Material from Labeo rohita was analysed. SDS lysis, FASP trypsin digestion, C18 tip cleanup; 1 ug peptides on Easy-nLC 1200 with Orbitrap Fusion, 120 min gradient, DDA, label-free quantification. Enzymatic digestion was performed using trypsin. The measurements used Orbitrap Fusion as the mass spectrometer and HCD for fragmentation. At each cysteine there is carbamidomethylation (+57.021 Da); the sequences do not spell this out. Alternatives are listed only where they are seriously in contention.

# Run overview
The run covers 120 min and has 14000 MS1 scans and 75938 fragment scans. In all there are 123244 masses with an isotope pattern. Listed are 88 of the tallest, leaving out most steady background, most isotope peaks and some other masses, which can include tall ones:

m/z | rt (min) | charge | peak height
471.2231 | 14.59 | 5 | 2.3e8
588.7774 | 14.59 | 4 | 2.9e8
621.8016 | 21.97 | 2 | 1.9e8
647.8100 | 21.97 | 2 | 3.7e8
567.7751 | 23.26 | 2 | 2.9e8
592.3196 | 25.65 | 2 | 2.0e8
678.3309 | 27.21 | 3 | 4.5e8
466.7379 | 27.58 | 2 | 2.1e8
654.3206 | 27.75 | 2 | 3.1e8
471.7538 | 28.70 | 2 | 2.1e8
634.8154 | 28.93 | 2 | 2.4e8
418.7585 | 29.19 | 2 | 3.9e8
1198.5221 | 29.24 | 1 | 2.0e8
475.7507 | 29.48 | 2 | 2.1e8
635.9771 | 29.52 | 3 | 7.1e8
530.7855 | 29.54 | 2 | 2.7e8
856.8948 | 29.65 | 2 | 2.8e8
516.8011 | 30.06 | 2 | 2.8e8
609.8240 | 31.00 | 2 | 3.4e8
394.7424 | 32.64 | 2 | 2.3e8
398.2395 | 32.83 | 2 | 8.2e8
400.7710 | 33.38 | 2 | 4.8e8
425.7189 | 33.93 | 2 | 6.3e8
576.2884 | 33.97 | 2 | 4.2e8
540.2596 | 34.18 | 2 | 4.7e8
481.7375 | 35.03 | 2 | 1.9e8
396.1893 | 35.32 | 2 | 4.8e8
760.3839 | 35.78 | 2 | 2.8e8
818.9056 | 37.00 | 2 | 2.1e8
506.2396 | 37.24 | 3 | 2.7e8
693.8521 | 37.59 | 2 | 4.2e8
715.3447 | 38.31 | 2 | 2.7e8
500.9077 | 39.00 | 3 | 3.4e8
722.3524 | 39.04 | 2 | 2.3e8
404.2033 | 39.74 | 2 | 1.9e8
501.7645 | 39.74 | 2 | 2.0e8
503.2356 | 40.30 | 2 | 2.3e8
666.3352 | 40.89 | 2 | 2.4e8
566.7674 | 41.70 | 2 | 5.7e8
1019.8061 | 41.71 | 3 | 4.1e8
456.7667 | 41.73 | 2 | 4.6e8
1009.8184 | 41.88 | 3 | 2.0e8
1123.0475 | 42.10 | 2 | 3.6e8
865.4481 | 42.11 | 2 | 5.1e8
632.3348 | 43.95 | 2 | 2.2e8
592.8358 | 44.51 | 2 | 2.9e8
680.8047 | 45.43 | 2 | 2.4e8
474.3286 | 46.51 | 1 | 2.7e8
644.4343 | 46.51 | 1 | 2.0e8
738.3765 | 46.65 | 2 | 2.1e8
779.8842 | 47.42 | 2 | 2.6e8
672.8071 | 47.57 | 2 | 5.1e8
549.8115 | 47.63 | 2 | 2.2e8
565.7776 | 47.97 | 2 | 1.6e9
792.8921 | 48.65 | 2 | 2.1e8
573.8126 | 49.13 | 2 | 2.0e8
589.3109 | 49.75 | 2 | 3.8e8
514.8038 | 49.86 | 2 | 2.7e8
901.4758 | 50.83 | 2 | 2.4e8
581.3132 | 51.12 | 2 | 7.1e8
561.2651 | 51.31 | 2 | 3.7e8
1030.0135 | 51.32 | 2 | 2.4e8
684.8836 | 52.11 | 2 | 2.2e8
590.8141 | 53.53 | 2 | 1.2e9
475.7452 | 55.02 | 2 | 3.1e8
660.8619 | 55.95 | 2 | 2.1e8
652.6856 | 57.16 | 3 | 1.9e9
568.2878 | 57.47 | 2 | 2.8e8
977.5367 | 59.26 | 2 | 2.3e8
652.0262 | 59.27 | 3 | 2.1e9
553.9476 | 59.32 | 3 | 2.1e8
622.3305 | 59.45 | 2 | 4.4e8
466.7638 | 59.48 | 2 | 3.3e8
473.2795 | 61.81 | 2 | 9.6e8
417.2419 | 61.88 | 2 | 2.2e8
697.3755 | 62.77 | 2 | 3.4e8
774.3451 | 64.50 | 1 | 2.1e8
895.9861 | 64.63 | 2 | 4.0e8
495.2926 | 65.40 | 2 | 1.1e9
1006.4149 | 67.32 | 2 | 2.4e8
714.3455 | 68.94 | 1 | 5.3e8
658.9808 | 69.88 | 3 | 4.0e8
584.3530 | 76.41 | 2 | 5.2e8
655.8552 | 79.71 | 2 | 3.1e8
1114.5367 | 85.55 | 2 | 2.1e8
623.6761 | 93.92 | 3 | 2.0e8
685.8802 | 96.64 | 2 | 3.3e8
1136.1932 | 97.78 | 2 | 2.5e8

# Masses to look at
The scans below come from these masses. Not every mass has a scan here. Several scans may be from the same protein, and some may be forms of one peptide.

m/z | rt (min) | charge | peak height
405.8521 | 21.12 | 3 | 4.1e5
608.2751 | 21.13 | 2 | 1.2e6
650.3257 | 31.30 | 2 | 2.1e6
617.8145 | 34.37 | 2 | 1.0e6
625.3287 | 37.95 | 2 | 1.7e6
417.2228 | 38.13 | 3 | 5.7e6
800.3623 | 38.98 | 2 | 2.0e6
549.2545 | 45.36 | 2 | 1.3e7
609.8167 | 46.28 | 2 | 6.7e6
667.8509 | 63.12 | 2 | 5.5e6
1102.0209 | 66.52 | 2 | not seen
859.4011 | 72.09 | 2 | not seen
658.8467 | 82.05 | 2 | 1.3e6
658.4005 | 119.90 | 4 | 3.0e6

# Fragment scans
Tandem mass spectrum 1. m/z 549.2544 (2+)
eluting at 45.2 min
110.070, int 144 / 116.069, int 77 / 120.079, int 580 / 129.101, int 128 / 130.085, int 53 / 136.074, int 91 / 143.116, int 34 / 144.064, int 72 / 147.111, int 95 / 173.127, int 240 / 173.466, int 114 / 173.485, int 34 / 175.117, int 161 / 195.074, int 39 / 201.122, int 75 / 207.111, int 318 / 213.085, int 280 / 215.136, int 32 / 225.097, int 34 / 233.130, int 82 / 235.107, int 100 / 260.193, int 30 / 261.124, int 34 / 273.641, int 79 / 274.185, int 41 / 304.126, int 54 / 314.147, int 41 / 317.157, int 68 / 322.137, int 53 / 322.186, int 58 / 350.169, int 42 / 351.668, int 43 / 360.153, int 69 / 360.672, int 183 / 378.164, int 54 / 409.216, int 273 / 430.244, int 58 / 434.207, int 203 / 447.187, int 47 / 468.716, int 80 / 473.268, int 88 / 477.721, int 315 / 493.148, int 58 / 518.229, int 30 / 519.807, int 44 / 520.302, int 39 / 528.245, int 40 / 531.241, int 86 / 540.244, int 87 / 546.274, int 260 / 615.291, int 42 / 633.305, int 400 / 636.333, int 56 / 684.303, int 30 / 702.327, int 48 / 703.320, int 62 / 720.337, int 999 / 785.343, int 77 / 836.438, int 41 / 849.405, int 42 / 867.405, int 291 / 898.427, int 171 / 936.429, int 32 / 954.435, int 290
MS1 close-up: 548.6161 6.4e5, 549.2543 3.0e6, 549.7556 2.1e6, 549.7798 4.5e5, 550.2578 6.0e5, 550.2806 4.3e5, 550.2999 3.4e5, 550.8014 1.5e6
Fragment annotation:
m/z 175.117: y1
m/z 322.186: y2
m/z 409.216: y3
m/z 546.274: y4
m/z 273.641: y4++
m/z 633.305: y5
m/z 317.157: y5++
m/z 720.337: y6
m/z 360.672: y6++
m/z 867.405: y7
m/z 434.207: y7++
m/z 954.435: y8
m/z 477.721: y8++
m/z 144.064: b1
m/z 378.164: b3
m/z 615.291: y5-H2O
m/z 702.327: y6-H2O
m/z 351.668: y6-H2O++
m/z 936.429: y8-H2O
m/z 468.716: y8-H2O++
m/z 213.085: b2-H2O
m/z 360.153: b3-H2O
m/z 447.187: b4-H2O
m/z 116.069: a1
m/z 350.169: a3
m/z 540.244: parent-H2O++
m/z 207.111: internal-SF-CO
m/z 225.097: internal-SH
m/z 235.107: internal-SF
m/z 304.126: internal-SFS-H2O
m/z 322.137: internal-SFS
m/z 110.070: imm. H
m/z 120.079: imm. F
Best match: (+42.01)-TSFSSHSFR
Match probability: 0.99
From: Type I cytoskeletal 50 kDa-like protein (ROHU_022149, A0A498MVR9)

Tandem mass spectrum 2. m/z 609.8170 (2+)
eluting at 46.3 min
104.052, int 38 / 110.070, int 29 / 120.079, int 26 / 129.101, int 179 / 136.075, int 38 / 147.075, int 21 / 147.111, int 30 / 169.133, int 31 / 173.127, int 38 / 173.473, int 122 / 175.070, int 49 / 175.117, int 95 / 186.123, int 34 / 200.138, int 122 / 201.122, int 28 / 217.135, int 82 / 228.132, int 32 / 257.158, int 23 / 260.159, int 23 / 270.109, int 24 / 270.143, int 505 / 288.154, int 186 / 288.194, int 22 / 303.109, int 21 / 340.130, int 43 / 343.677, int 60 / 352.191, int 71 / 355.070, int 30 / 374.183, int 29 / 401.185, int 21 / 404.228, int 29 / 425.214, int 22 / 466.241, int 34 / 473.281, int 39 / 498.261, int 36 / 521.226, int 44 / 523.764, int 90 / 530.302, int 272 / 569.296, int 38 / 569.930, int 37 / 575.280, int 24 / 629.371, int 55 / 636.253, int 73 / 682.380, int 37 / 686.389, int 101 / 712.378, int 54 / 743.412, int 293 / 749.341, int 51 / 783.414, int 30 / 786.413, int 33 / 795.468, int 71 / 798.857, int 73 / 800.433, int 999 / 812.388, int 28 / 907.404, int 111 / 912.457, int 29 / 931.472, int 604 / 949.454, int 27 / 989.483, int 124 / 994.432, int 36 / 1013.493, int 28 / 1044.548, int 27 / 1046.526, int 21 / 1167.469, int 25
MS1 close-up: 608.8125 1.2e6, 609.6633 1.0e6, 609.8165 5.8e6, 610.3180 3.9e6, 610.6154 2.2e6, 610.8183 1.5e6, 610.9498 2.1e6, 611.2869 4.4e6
Fragment annotation:
m/z 175.117: y1
m/z 473.281: y4
m/z 530.302: y5
m/z 629.371: y6
m/z 686.389: y7
m/z 743.412: y8
m/z 800.433: y9
m/z 931.472: y10
m/z 466.241: y10++
m/z 1044.548: y11
m/z 175.070: b2
m/z 288.154: b3
m/z 783.414: y9-NH3
m/z 270.143: b3-H2O
m/z 401.185: b4-H2O
m/z 147.075: a2
m/z 260.159: a3
m/z 173.127: internal-SI-CO
m/z 201.122: internal-SI
m/z 303.109: internal-MGGG
m/z 104.052: imm. M
Best match: SSIMGGGVGGQIR
Match probability: 0.99
From: Type I cytoskeletal 50 kDa-like protein (ROHU_022149, A0A498MVR9)

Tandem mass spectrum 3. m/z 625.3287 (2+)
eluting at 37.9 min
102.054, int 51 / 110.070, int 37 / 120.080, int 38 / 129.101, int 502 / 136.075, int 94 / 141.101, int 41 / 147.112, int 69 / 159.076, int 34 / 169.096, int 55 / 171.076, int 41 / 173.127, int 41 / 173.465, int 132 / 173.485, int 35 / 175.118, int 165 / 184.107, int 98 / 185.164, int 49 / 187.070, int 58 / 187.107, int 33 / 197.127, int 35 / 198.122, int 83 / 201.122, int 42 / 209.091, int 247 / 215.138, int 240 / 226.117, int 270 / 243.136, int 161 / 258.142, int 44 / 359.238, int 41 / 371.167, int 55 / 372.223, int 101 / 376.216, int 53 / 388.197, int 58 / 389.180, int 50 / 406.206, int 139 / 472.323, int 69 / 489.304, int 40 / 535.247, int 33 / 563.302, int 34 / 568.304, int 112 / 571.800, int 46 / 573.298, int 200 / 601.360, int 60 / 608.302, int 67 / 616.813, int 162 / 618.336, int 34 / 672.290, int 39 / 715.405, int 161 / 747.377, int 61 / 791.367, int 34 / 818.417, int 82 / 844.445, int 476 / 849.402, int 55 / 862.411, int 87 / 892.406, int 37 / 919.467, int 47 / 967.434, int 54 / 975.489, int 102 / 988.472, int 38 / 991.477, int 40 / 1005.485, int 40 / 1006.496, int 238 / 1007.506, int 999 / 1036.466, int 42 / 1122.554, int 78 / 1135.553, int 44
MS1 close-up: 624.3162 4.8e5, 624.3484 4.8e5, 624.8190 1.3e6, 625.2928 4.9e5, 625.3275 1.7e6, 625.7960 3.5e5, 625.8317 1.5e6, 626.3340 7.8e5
Fragment annotation:
m/z 175.118: y1
m/z 359.238: y3
m/z 472.323: y4
m/z 601.360: y5
m/z 715.405: y6
m/z 844.445: y7
m/z 1007.506: y8
m/z 568.304: y9++
m/z 406.206: b3
m/z 535.247: b4
m/z 226.117: b2-NH3
m/z 388.197: b3-H2O
m/z 389.180: b3-NH3
m/z 616.813: parent-NH3++
m/z 102.054: imm. E
m/z 136.075: imm. Y
Best match: NKYENELALR
Match probability: 0.99
From: Type I cytoskeletal 50 kDa-like protein (ROHU_022149, A0A498MVR9)

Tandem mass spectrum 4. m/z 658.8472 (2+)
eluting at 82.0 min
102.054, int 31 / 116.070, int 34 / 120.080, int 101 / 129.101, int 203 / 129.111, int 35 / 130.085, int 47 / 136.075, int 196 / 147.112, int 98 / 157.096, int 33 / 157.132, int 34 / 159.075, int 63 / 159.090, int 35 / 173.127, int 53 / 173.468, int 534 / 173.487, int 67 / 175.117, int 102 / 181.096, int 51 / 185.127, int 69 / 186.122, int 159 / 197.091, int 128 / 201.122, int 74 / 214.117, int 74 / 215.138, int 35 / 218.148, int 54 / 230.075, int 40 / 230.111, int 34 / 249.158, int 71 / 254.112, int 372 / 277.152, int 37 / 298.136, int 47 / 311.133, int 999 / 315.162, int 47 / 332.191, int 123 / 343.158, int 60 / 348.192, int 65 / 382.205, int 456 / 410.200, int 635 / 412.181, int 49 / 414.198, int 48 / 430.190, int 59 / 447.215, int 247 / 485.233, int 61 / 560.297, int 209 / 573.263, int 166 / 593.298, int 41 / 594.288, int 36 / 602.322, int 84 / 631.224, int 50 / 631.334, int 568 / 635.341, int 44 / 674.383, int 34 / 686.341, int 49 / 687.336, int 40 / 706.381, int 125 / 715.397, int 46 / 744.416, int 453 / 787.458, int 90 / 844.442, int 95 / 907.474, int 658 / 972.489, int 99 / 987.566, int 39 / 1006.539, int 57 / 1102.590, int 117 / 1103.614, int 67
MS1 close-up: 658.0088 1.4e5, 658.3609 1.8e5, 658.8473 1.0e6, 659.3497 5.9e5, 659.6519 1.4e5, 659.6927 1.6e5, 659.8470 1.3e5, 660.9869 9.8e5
Fragment annotation:
m/z 147.112: y1
m/z 218.148: y2
m/z 332.191: y3
m/z 447.215: y4
m/z 560.297: y5
m/z 631.334: y6
m/z 744.416: y7
m/z 907.474: y8
m/z 1006.539: y9
m/z 197.091: b2
m/z 254.112: b3
m/z 311.133: b4
m/z 410.200: b5
m/z 573.263: b6
m/z 686.341: b7
m/z 129.101: y1-H2O
m/z 130.085: y1-NH3
m/z 201.122: y2-NH3
m/z 315.162: y3-NH3
m/z 430.190: y4-NH3
m/z 1102.590: y11-H2O
m/z 382.205: a5
m/z 157.096: internal-GV
m/z 157.132: internal-LA-CO
m/z 185.127: internal-LA
m/z 214.117: internal-GGV
m/z 230.075: internal-DN
m/z 249.158: internal-YL-CO
m/z 277.152: internal-YL
m/z 343.158: internal-IDN
m/z 136.075: imm. Y
Best match: VN(-17.03)GGVYLAIDNAK
Match probability: 0.70
Alternatives: another sequence or form - 0.30
From: Type I cytoskeletal 50 kDa-like protein (ROHU_022149, A0A498MVR9), if the peptide is right

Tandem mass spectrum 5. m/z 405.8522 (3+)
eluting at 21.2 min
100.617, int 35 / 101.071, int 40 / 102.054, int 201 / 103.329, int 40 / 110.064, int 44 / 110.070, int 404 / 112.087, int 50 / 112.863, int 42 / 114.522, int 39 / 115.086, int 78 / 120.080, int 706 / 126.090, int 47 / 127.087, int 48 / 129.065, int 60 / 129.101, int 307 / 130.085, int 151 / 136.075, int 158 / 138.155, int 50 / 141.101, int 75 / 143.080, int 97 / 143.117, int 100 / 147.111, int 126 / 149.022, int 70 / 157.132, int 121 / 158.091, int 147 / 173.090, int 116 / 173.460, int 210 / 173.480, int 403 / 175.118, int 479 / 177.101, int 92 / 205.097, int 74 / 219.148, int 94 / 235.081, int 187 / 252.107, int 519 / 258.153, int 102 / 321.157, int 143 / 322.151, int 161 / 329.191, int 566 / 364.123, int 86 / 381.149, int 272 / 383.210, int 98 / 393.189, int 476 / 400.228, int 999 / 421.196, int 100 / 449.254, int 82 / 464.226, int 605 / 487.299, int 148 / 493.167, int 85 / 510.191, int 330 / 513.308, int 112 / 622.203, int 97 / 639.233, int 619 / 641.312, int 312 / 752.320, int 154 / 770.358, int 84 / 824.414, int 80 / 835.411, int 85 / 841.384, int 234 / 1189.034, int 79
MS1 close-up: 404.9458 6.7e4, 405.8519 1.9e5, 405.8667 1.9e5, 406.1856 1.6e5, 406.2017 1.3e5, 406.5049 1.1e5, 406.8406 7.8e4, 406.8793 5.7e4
Fragment annotation:
m/z 175.118: y1
m/z 322.151: y2
m/z 393.189: y3
m/z 464.226: y4
m/z 252.107: b2
m/z 381.149: b3
m/z 510.191: b4
m/z 639.233: b5
m/z 752.320: b6
m/z 158.091: y1-NH3
m/z 258.153: y2-CH4SO
m/z 329.191: y3-CH4SO
m/z 400.228: y4-CH4SO
m/z 513.308: y5-CH4SO
m/z 235.081: b2-NH3
m/z 364.123: b3-NH3
m/z 493.167: b4-NH3
m/z 622.203: b5-NH3
m/z 115.086: internal-AA-CO
m/z 143.080: internal-AA
m/z 102.054: imm. E
m/z 110.070: imm. H
m/z 112.087: imm. R-NH3
Best match: NHEEELAAM(+15.99)R
Match probability: 0.99
From: Type I cytoskeletal 50 kDa-like protein (ROHU_022149, A0A498MVR9)

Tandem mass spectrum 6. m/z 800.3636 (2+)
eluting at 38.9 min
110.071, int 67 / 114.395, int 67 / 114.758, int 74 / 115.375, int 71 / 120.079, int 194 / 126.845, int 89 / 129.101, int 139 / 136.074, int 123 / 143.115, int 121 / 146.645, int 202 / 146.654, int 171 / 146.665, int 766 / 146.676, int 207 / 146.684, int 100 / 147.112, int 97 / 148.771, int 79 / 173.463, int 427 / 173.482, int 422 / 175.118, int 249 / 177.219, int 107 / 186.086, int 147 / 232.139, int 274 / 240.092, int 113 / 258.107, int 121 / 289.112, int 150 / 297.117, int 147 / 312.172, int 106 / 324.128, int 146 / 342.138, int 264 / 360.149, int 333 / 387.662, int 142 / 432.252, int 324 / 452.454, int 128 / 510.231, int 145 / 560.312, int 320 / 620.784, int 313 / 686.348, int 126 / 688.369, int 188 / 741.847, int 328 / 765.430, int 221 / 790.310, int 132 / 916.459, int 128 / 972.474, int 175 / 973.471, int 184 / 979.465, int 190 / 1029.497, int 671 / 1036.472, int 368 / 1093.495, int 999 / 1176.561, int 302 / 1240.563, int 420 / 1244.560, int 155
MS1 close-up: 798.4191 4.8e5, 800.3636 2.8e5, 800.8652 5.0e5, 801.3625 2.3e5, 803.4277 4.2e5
Fragment annotation:
m/z 175.118: y1
m/z 232.139: y2
m/z 432.252: y4
m/z 560.312: y6
m/z 688.369: y7
m/z 979.465: y10
m/z 1036.472: y11
m/z 1093.495: y12
m/z 1240.563: y13
m/z 620.784: y13++
m/z 289.112: b4
m/z 360.149: b5
m/z 972.474: y11-CH4SO
m/z 510.231: y11-NH3++
m/z 1029.497: y12-CH4SO
m/z 1176.561: y13-CH4SO
m/z 342.138: b5-H2O
m/z 186.086: internal-QG
m/z 120.079: imm. F
m/z 973.471: y11-CH4SO iso1
Best match: SSGGAFGGGSM(+15.99)QGASLGR
Match probability: 0.99
From: Type I cytoskeletal 50 kDa-like protein (ROHU_022149, A0A498MVR9)

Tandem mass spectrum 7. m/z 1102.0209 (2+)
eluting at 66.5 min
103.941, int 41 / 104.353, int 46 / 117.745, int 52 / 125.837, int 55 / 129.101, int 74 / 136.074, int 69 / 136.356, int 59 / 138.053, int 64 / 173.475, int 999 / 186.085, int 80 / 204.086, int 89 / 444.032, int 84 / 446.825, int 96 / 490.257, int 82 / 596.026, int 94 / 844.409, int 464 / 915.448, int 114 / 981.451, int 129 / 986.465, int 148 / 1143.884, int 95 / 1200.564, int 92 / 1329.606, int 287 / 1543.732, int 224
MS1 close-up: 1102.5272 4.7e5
Fragment annotation:
m/z 490.257: y4
m/z 844.409: y7
m/z 915.448: y8
m/z 986.465: y9
m/z 1200.564: y11
m/z 1329.606: y12
m/z 186.085: b2
Best match: GQMTGSVNVEVDAAPQEDLSR
Match probability: 0.90
From: Type I cytoskeletal 50 kDa-like protein (ROHU_022149, A0A498MVR9)

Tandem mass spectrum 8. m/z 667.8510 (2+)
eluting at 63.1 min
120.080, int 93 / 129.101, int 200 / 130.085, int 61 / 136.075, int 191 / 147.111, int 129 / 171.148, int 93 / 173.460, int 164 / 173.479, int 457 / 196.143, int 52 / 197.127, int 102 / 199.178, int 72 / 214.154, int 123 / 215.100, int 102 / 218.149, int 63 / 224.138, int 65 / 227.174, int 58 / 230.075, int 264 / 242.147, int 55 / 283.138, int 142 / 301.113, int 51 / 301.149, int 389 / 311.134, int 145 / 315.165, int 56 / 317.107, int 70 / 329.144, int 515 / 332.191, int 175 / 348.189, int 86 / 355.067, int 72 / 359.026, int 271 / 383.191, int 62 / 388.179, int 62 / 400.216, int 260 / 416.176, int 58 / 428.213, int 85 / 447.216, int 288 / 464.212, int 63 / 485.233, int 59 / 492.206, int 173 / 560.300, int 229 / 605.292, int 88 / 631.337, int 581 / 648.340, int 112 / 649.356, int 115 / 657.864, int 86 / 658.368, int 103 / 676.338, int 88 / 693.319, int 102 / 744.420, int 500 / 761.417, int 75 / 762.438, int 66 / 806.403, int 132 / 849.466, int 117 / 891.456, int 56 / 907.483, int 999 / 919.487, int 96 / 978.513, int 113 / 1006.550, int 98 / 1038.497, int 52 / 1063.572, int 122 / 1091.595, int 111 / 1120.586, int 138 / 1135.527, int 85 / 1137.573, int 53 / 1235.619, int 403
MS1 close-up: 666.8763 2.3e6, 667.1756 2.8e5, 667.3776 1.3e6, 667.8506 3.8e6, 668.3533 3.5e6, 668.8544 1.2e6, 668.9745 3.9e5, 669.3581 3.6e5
Fragment annotation:
m/z 147.111: y1
m/z 218.149: y2
m/z 332.191: y3
m/z 447.216: y4
m/z 560.300: y5
m/z 631.337: y6
m/z 744.420: y7
m/z 907.483: y8
m/z 1006.550: y9
m/z 1063.572: y10
m/z 1120.586: y11
m/z 1235.619: y12
m/z 215.100: b2
m/z 329.144: b4
m/z 428.213: b5
m/z 129.101: y1-H2O
m/z 130.085: y1-NH3
m/z 315.165: y3-NH3
m/z 311.134: b4-H2O
m/z 301.149: a4
m/z 400.216: a5
m/z 230.075: internal-DN
m/z 301.113: internal-DNA
m/z 348.189: internal-YLA
m/z 136.075: imm. Y
Best match: VN(+0.98)GGVYLAIDNAK
Match probability: 0.99
From: Type I cytoskeletal 50 kDa-like protein (ROHU_022149, A0A498MVR9)

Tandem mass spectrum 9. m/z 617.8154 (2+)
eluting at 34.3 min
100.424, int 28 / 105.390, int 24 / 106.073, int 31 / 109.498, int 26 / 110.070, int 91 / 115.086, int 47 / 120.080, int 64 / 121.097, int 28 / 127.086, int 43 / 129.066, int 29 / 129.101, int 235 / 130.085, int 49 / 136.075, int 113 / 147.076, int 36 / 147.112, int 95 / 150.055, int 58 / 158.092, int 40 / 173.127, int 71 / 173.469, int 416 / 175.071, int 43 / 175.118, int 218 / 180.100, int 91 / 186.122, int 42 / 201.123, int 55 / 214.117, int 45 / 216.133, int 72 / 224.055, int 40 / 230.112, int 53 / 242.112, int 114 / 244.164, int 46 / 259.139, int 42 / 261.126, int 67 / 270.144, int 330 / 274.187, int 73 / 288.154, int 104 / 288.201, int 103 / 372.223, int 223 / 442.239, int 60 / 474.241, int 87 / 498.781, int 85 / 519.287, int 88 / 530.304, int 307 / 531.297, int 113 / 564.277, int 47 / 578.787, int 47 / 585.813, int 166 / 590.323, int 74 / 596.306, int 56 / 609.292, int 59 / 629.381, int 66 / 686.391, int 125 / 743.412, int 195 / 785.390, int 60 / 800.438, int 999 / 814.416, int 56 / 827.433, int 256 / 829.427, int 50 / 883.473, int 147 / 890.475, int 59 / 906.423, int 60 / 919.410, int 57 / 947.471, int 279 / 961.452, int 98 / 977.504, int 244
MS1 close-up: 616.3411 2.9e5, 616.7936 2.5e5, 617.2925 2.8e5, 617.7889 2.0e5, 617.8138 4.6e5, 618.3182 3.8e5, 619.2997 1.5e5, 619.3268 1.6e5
Against scan 2, the neutral mass is about 16.00 Da heavier. Shared peaks include scan 2's b2, b3, y1, y5, y6, y7, y8 and y9. Shifted by that mass, divided by the ion's charge: scan 2's y10 to 947.471, y10++ to 474.241.
Fragment annotation:
m/z 175.118: y1
m/z 288.201: y2
m/z 530.304: y5
m/z 629.381: y6
m/z 686.391: y7
m/z 743.412: y8
m/z 800.438: y9
m/z 947.471: y10
m/z 474.241: y10++
m/z 175.071: b2
m/z 288.154: b3
m/z 158.092: y1-NH3
m/z 883.473: y10-CH4SO
m/z 442.239: y10-CH4SO++
m/z 270.144: b3-H2O
m/z 147.076: a2
m/z 585.813: parent-CH4SO++
m/z 609.292: parent-NH3++
m/z 173.127: internal-SI-CO
m/z 201.123: internal-SI
m/z 214.117: internal-GGV
m/z 261.126: internal-IM(+15.99)
Best match: SSIM(+15.99)GGGVGGQIR
Match probability: 0.99
From: Type I cytoskeletal 50 kDa-like protein (ROHU_022149, A0A498MVR9)

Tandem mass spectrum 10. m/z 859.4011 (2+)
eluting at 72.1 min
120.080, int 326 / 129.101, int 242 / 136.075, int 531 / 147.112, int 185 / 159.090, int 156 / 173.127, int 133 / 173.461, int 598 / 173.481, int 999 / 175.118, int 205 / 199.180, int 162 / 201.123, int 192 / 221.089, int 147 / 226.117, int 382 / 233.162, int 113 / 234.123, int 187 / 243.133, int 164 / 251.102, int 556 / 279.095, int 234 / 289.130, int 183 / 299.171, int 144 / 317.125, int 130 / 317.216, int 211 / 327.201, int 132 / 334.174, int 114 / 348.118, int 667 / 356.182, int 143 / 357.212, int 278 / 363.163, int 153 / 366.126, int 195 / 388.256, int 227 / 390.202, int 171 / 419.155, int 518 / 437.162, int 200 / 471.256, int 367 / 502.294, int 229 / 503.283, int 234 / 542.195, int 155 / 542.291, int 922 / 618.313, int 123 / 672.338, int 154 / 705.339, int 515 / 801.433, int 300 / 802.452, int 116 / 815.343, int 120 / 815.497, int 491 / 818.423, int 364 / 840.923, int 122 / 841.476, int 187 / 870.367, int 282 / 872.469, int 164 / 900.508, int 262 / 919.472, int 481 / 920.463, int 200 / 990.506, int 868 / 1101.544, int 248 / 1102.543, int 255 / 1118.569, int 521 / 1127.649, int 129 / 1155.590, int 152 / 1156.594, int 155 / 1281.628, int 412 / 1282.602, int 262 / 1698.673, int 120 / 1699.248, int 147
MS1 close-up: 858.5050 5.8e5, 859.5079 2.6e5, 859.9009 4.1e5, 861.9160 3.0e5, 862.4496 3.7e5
Fragment annotation:
m/z 147.112: y1
m/z 390.202: y3
m/z 503.283: y4
m/z 618.313: y5
m/z 705.339: y6
m/z 818.423: y7
m/z 919.472: y8
m/z 990.506: y9
m/z 1118.569: y10
m/z 1281.628: y11
m/z 279.095: b2
m/z 366.126: b3
m/z 437.162: b4
m/z 129.101: y1-H2O
m/z 1101.544: y10-NH3
m/z 348.118: b3-H2O
m/z 419.155: b4-H2O
m/z 251.102: a2
m/z 363.163: internal-AYQ
m/z 136.075: imm. Y
m/z 1102.543: y10-NH3 iso1
Best match: DYSAYQATISDLQDK
Match probability: 0.99
From: Type I cytoskeletal 50 kDa-like protein (ROHU_022149, A0A498MVR9)

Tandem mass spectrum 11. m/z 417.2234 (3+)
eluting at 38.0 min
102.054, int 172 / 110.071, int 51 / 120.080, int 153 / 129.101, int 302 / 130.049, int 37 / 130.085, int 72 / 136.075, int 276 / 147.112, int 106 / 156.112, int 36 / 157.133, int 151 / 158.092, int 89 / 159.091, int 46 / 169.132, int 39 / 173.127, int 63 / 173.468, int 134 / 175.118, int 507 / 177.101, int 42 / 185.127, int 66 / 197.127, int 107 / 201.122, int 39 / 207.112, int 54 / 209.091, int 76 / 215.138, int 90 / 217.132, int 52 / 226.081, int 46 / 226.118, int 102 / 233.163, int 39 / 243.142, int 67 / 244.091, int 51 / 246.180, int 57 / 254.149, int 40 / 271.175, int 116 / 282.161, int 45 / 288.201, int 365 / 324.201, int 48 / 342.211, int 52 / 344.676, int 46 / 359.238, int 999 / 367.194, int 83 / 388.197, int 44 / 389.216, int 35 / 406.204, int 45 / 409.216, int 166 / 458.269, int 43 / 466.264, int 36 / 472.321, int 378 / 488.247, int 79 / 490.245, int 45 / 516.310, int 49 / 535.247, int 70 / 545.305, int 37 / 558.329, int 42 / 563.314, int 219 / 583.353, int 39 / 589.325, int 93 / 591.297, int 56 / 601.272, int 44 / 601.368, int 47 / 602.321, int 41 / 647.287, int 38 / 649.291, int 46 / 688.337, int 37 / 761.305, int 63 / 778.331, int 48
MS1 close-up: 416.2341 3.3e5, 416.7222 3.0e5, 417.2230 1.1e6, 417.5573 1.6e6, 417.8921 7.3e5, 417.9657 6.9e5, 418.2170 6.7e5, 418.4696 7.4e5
The same neutral mass as scan 3, at another charge and at about the same time. The peaks in common include scan 3's b3, b4, y1, y3, y4 and y5.
Fragment annotation:
m/z 175.118: y1
m/z 288.201: y2
m/z 359.238: y3
m/z 472.321: y4
m/z 601.368: y5
m/z 243.142: b2
m/z 406.204: b3
m/z 535.247: b4
m/z 649.291: b5
m/z 778.331: b6
m/z 158.092: y1-NH3
m/z 271.175: y2-NH3
m/z 342.211: y3-NH3
m/z 583.353: y5-H2O
m/z 226.118: b2-NH3
m/z 388.197: b3-H2O
m/z 761.305: b6-NH3
m/z 157.133: internal-LA-CO
m/z 185.127: internal-LA
m/z 226.081: internal-EN-H2O
m/z 244.091: internal-EN
m/z 102.054: imm. E
m/z 136.075: imm. Y
Best match: NKYENELALR
Match probability: 0.98
From: Type I cytoskeletal 50 kDa-like protein (ROHU_022149, A0A498MVR9)

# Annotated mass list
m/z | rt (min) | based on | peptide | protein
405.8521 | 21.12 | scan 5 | NHEEELAAM(+15.99)R | Type I cytoskeletal 50 kDa-like protein (A0A498MVR9)
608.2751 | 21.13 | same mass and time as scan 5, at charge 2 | NHEEELAAM(+15.99)R | Type I cytoskeletal 50 kDa-like protein (A0A498MVR9)
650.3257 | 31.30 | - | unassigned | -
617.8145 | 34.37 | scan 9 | SSIM(+15.99)GGGVGGQIR | Type I cytoskeletal 50 kDa-like protein (A0A498MVR9)
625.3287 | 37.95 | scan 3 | NKYENELALR | Type I cytoskeletal 50 kDa-like protein (A0A498MVR9)
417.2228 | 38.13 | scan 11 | NKYENELALR | Type I cytoskeletal 50 kDa-like protein (A0A498MVR9)
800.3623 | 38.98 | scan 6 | SSGGAFGGGSM(+15.99)QGASLGR | Type I cytoskeletal 50 kDa-like protein (A0A498MVR9)
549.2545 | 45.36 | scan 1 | (+42.01)-TSFSSHSFR | Type I cytoskeletal 50 kDa-like protein (A0A498MVR9)
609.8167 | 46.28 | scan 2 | SSIMGGGVGGQIR | Type I cytoskeletal 50 kDa-like protein (A0A498MVR9)
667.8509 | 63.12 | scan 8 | VN(+0.98)GGVYLAIDNAK | Type I cytoskeletal 50 kDa-like protein (A0A498MVR9)
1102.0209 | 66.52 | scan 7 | GQMTGSVNVEVDAAPQEDLSR | Type I cytoskeletal 50 kDa-like protein (A0A498MVR9)
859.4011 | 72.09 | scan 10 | DYSAYQATISDLQDK | Type I cytoskeletal 50 kDa-like protein (A0A498MVR9)
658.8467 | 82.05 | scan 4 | VN(-17.03)GGVYLAIDNAK (uncertain) | Type I cytoskeletal 50 kDa-like protein (A0A498MVR9), if the peptide is right
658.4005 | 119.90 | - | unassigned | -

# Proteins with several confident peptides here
- Scans 1, 2, 3, 5, 6, 7, 8, 9, 10 and 11: 8 peptides of Type I cytoskeletal 50 kDa-like protein (ROHU_022149, A0A498MVR9). These scans cover residues 37-76, 202-216, 223-235, 243-252 and 293-323 of its 466 residues. Scan 4 may belong here too.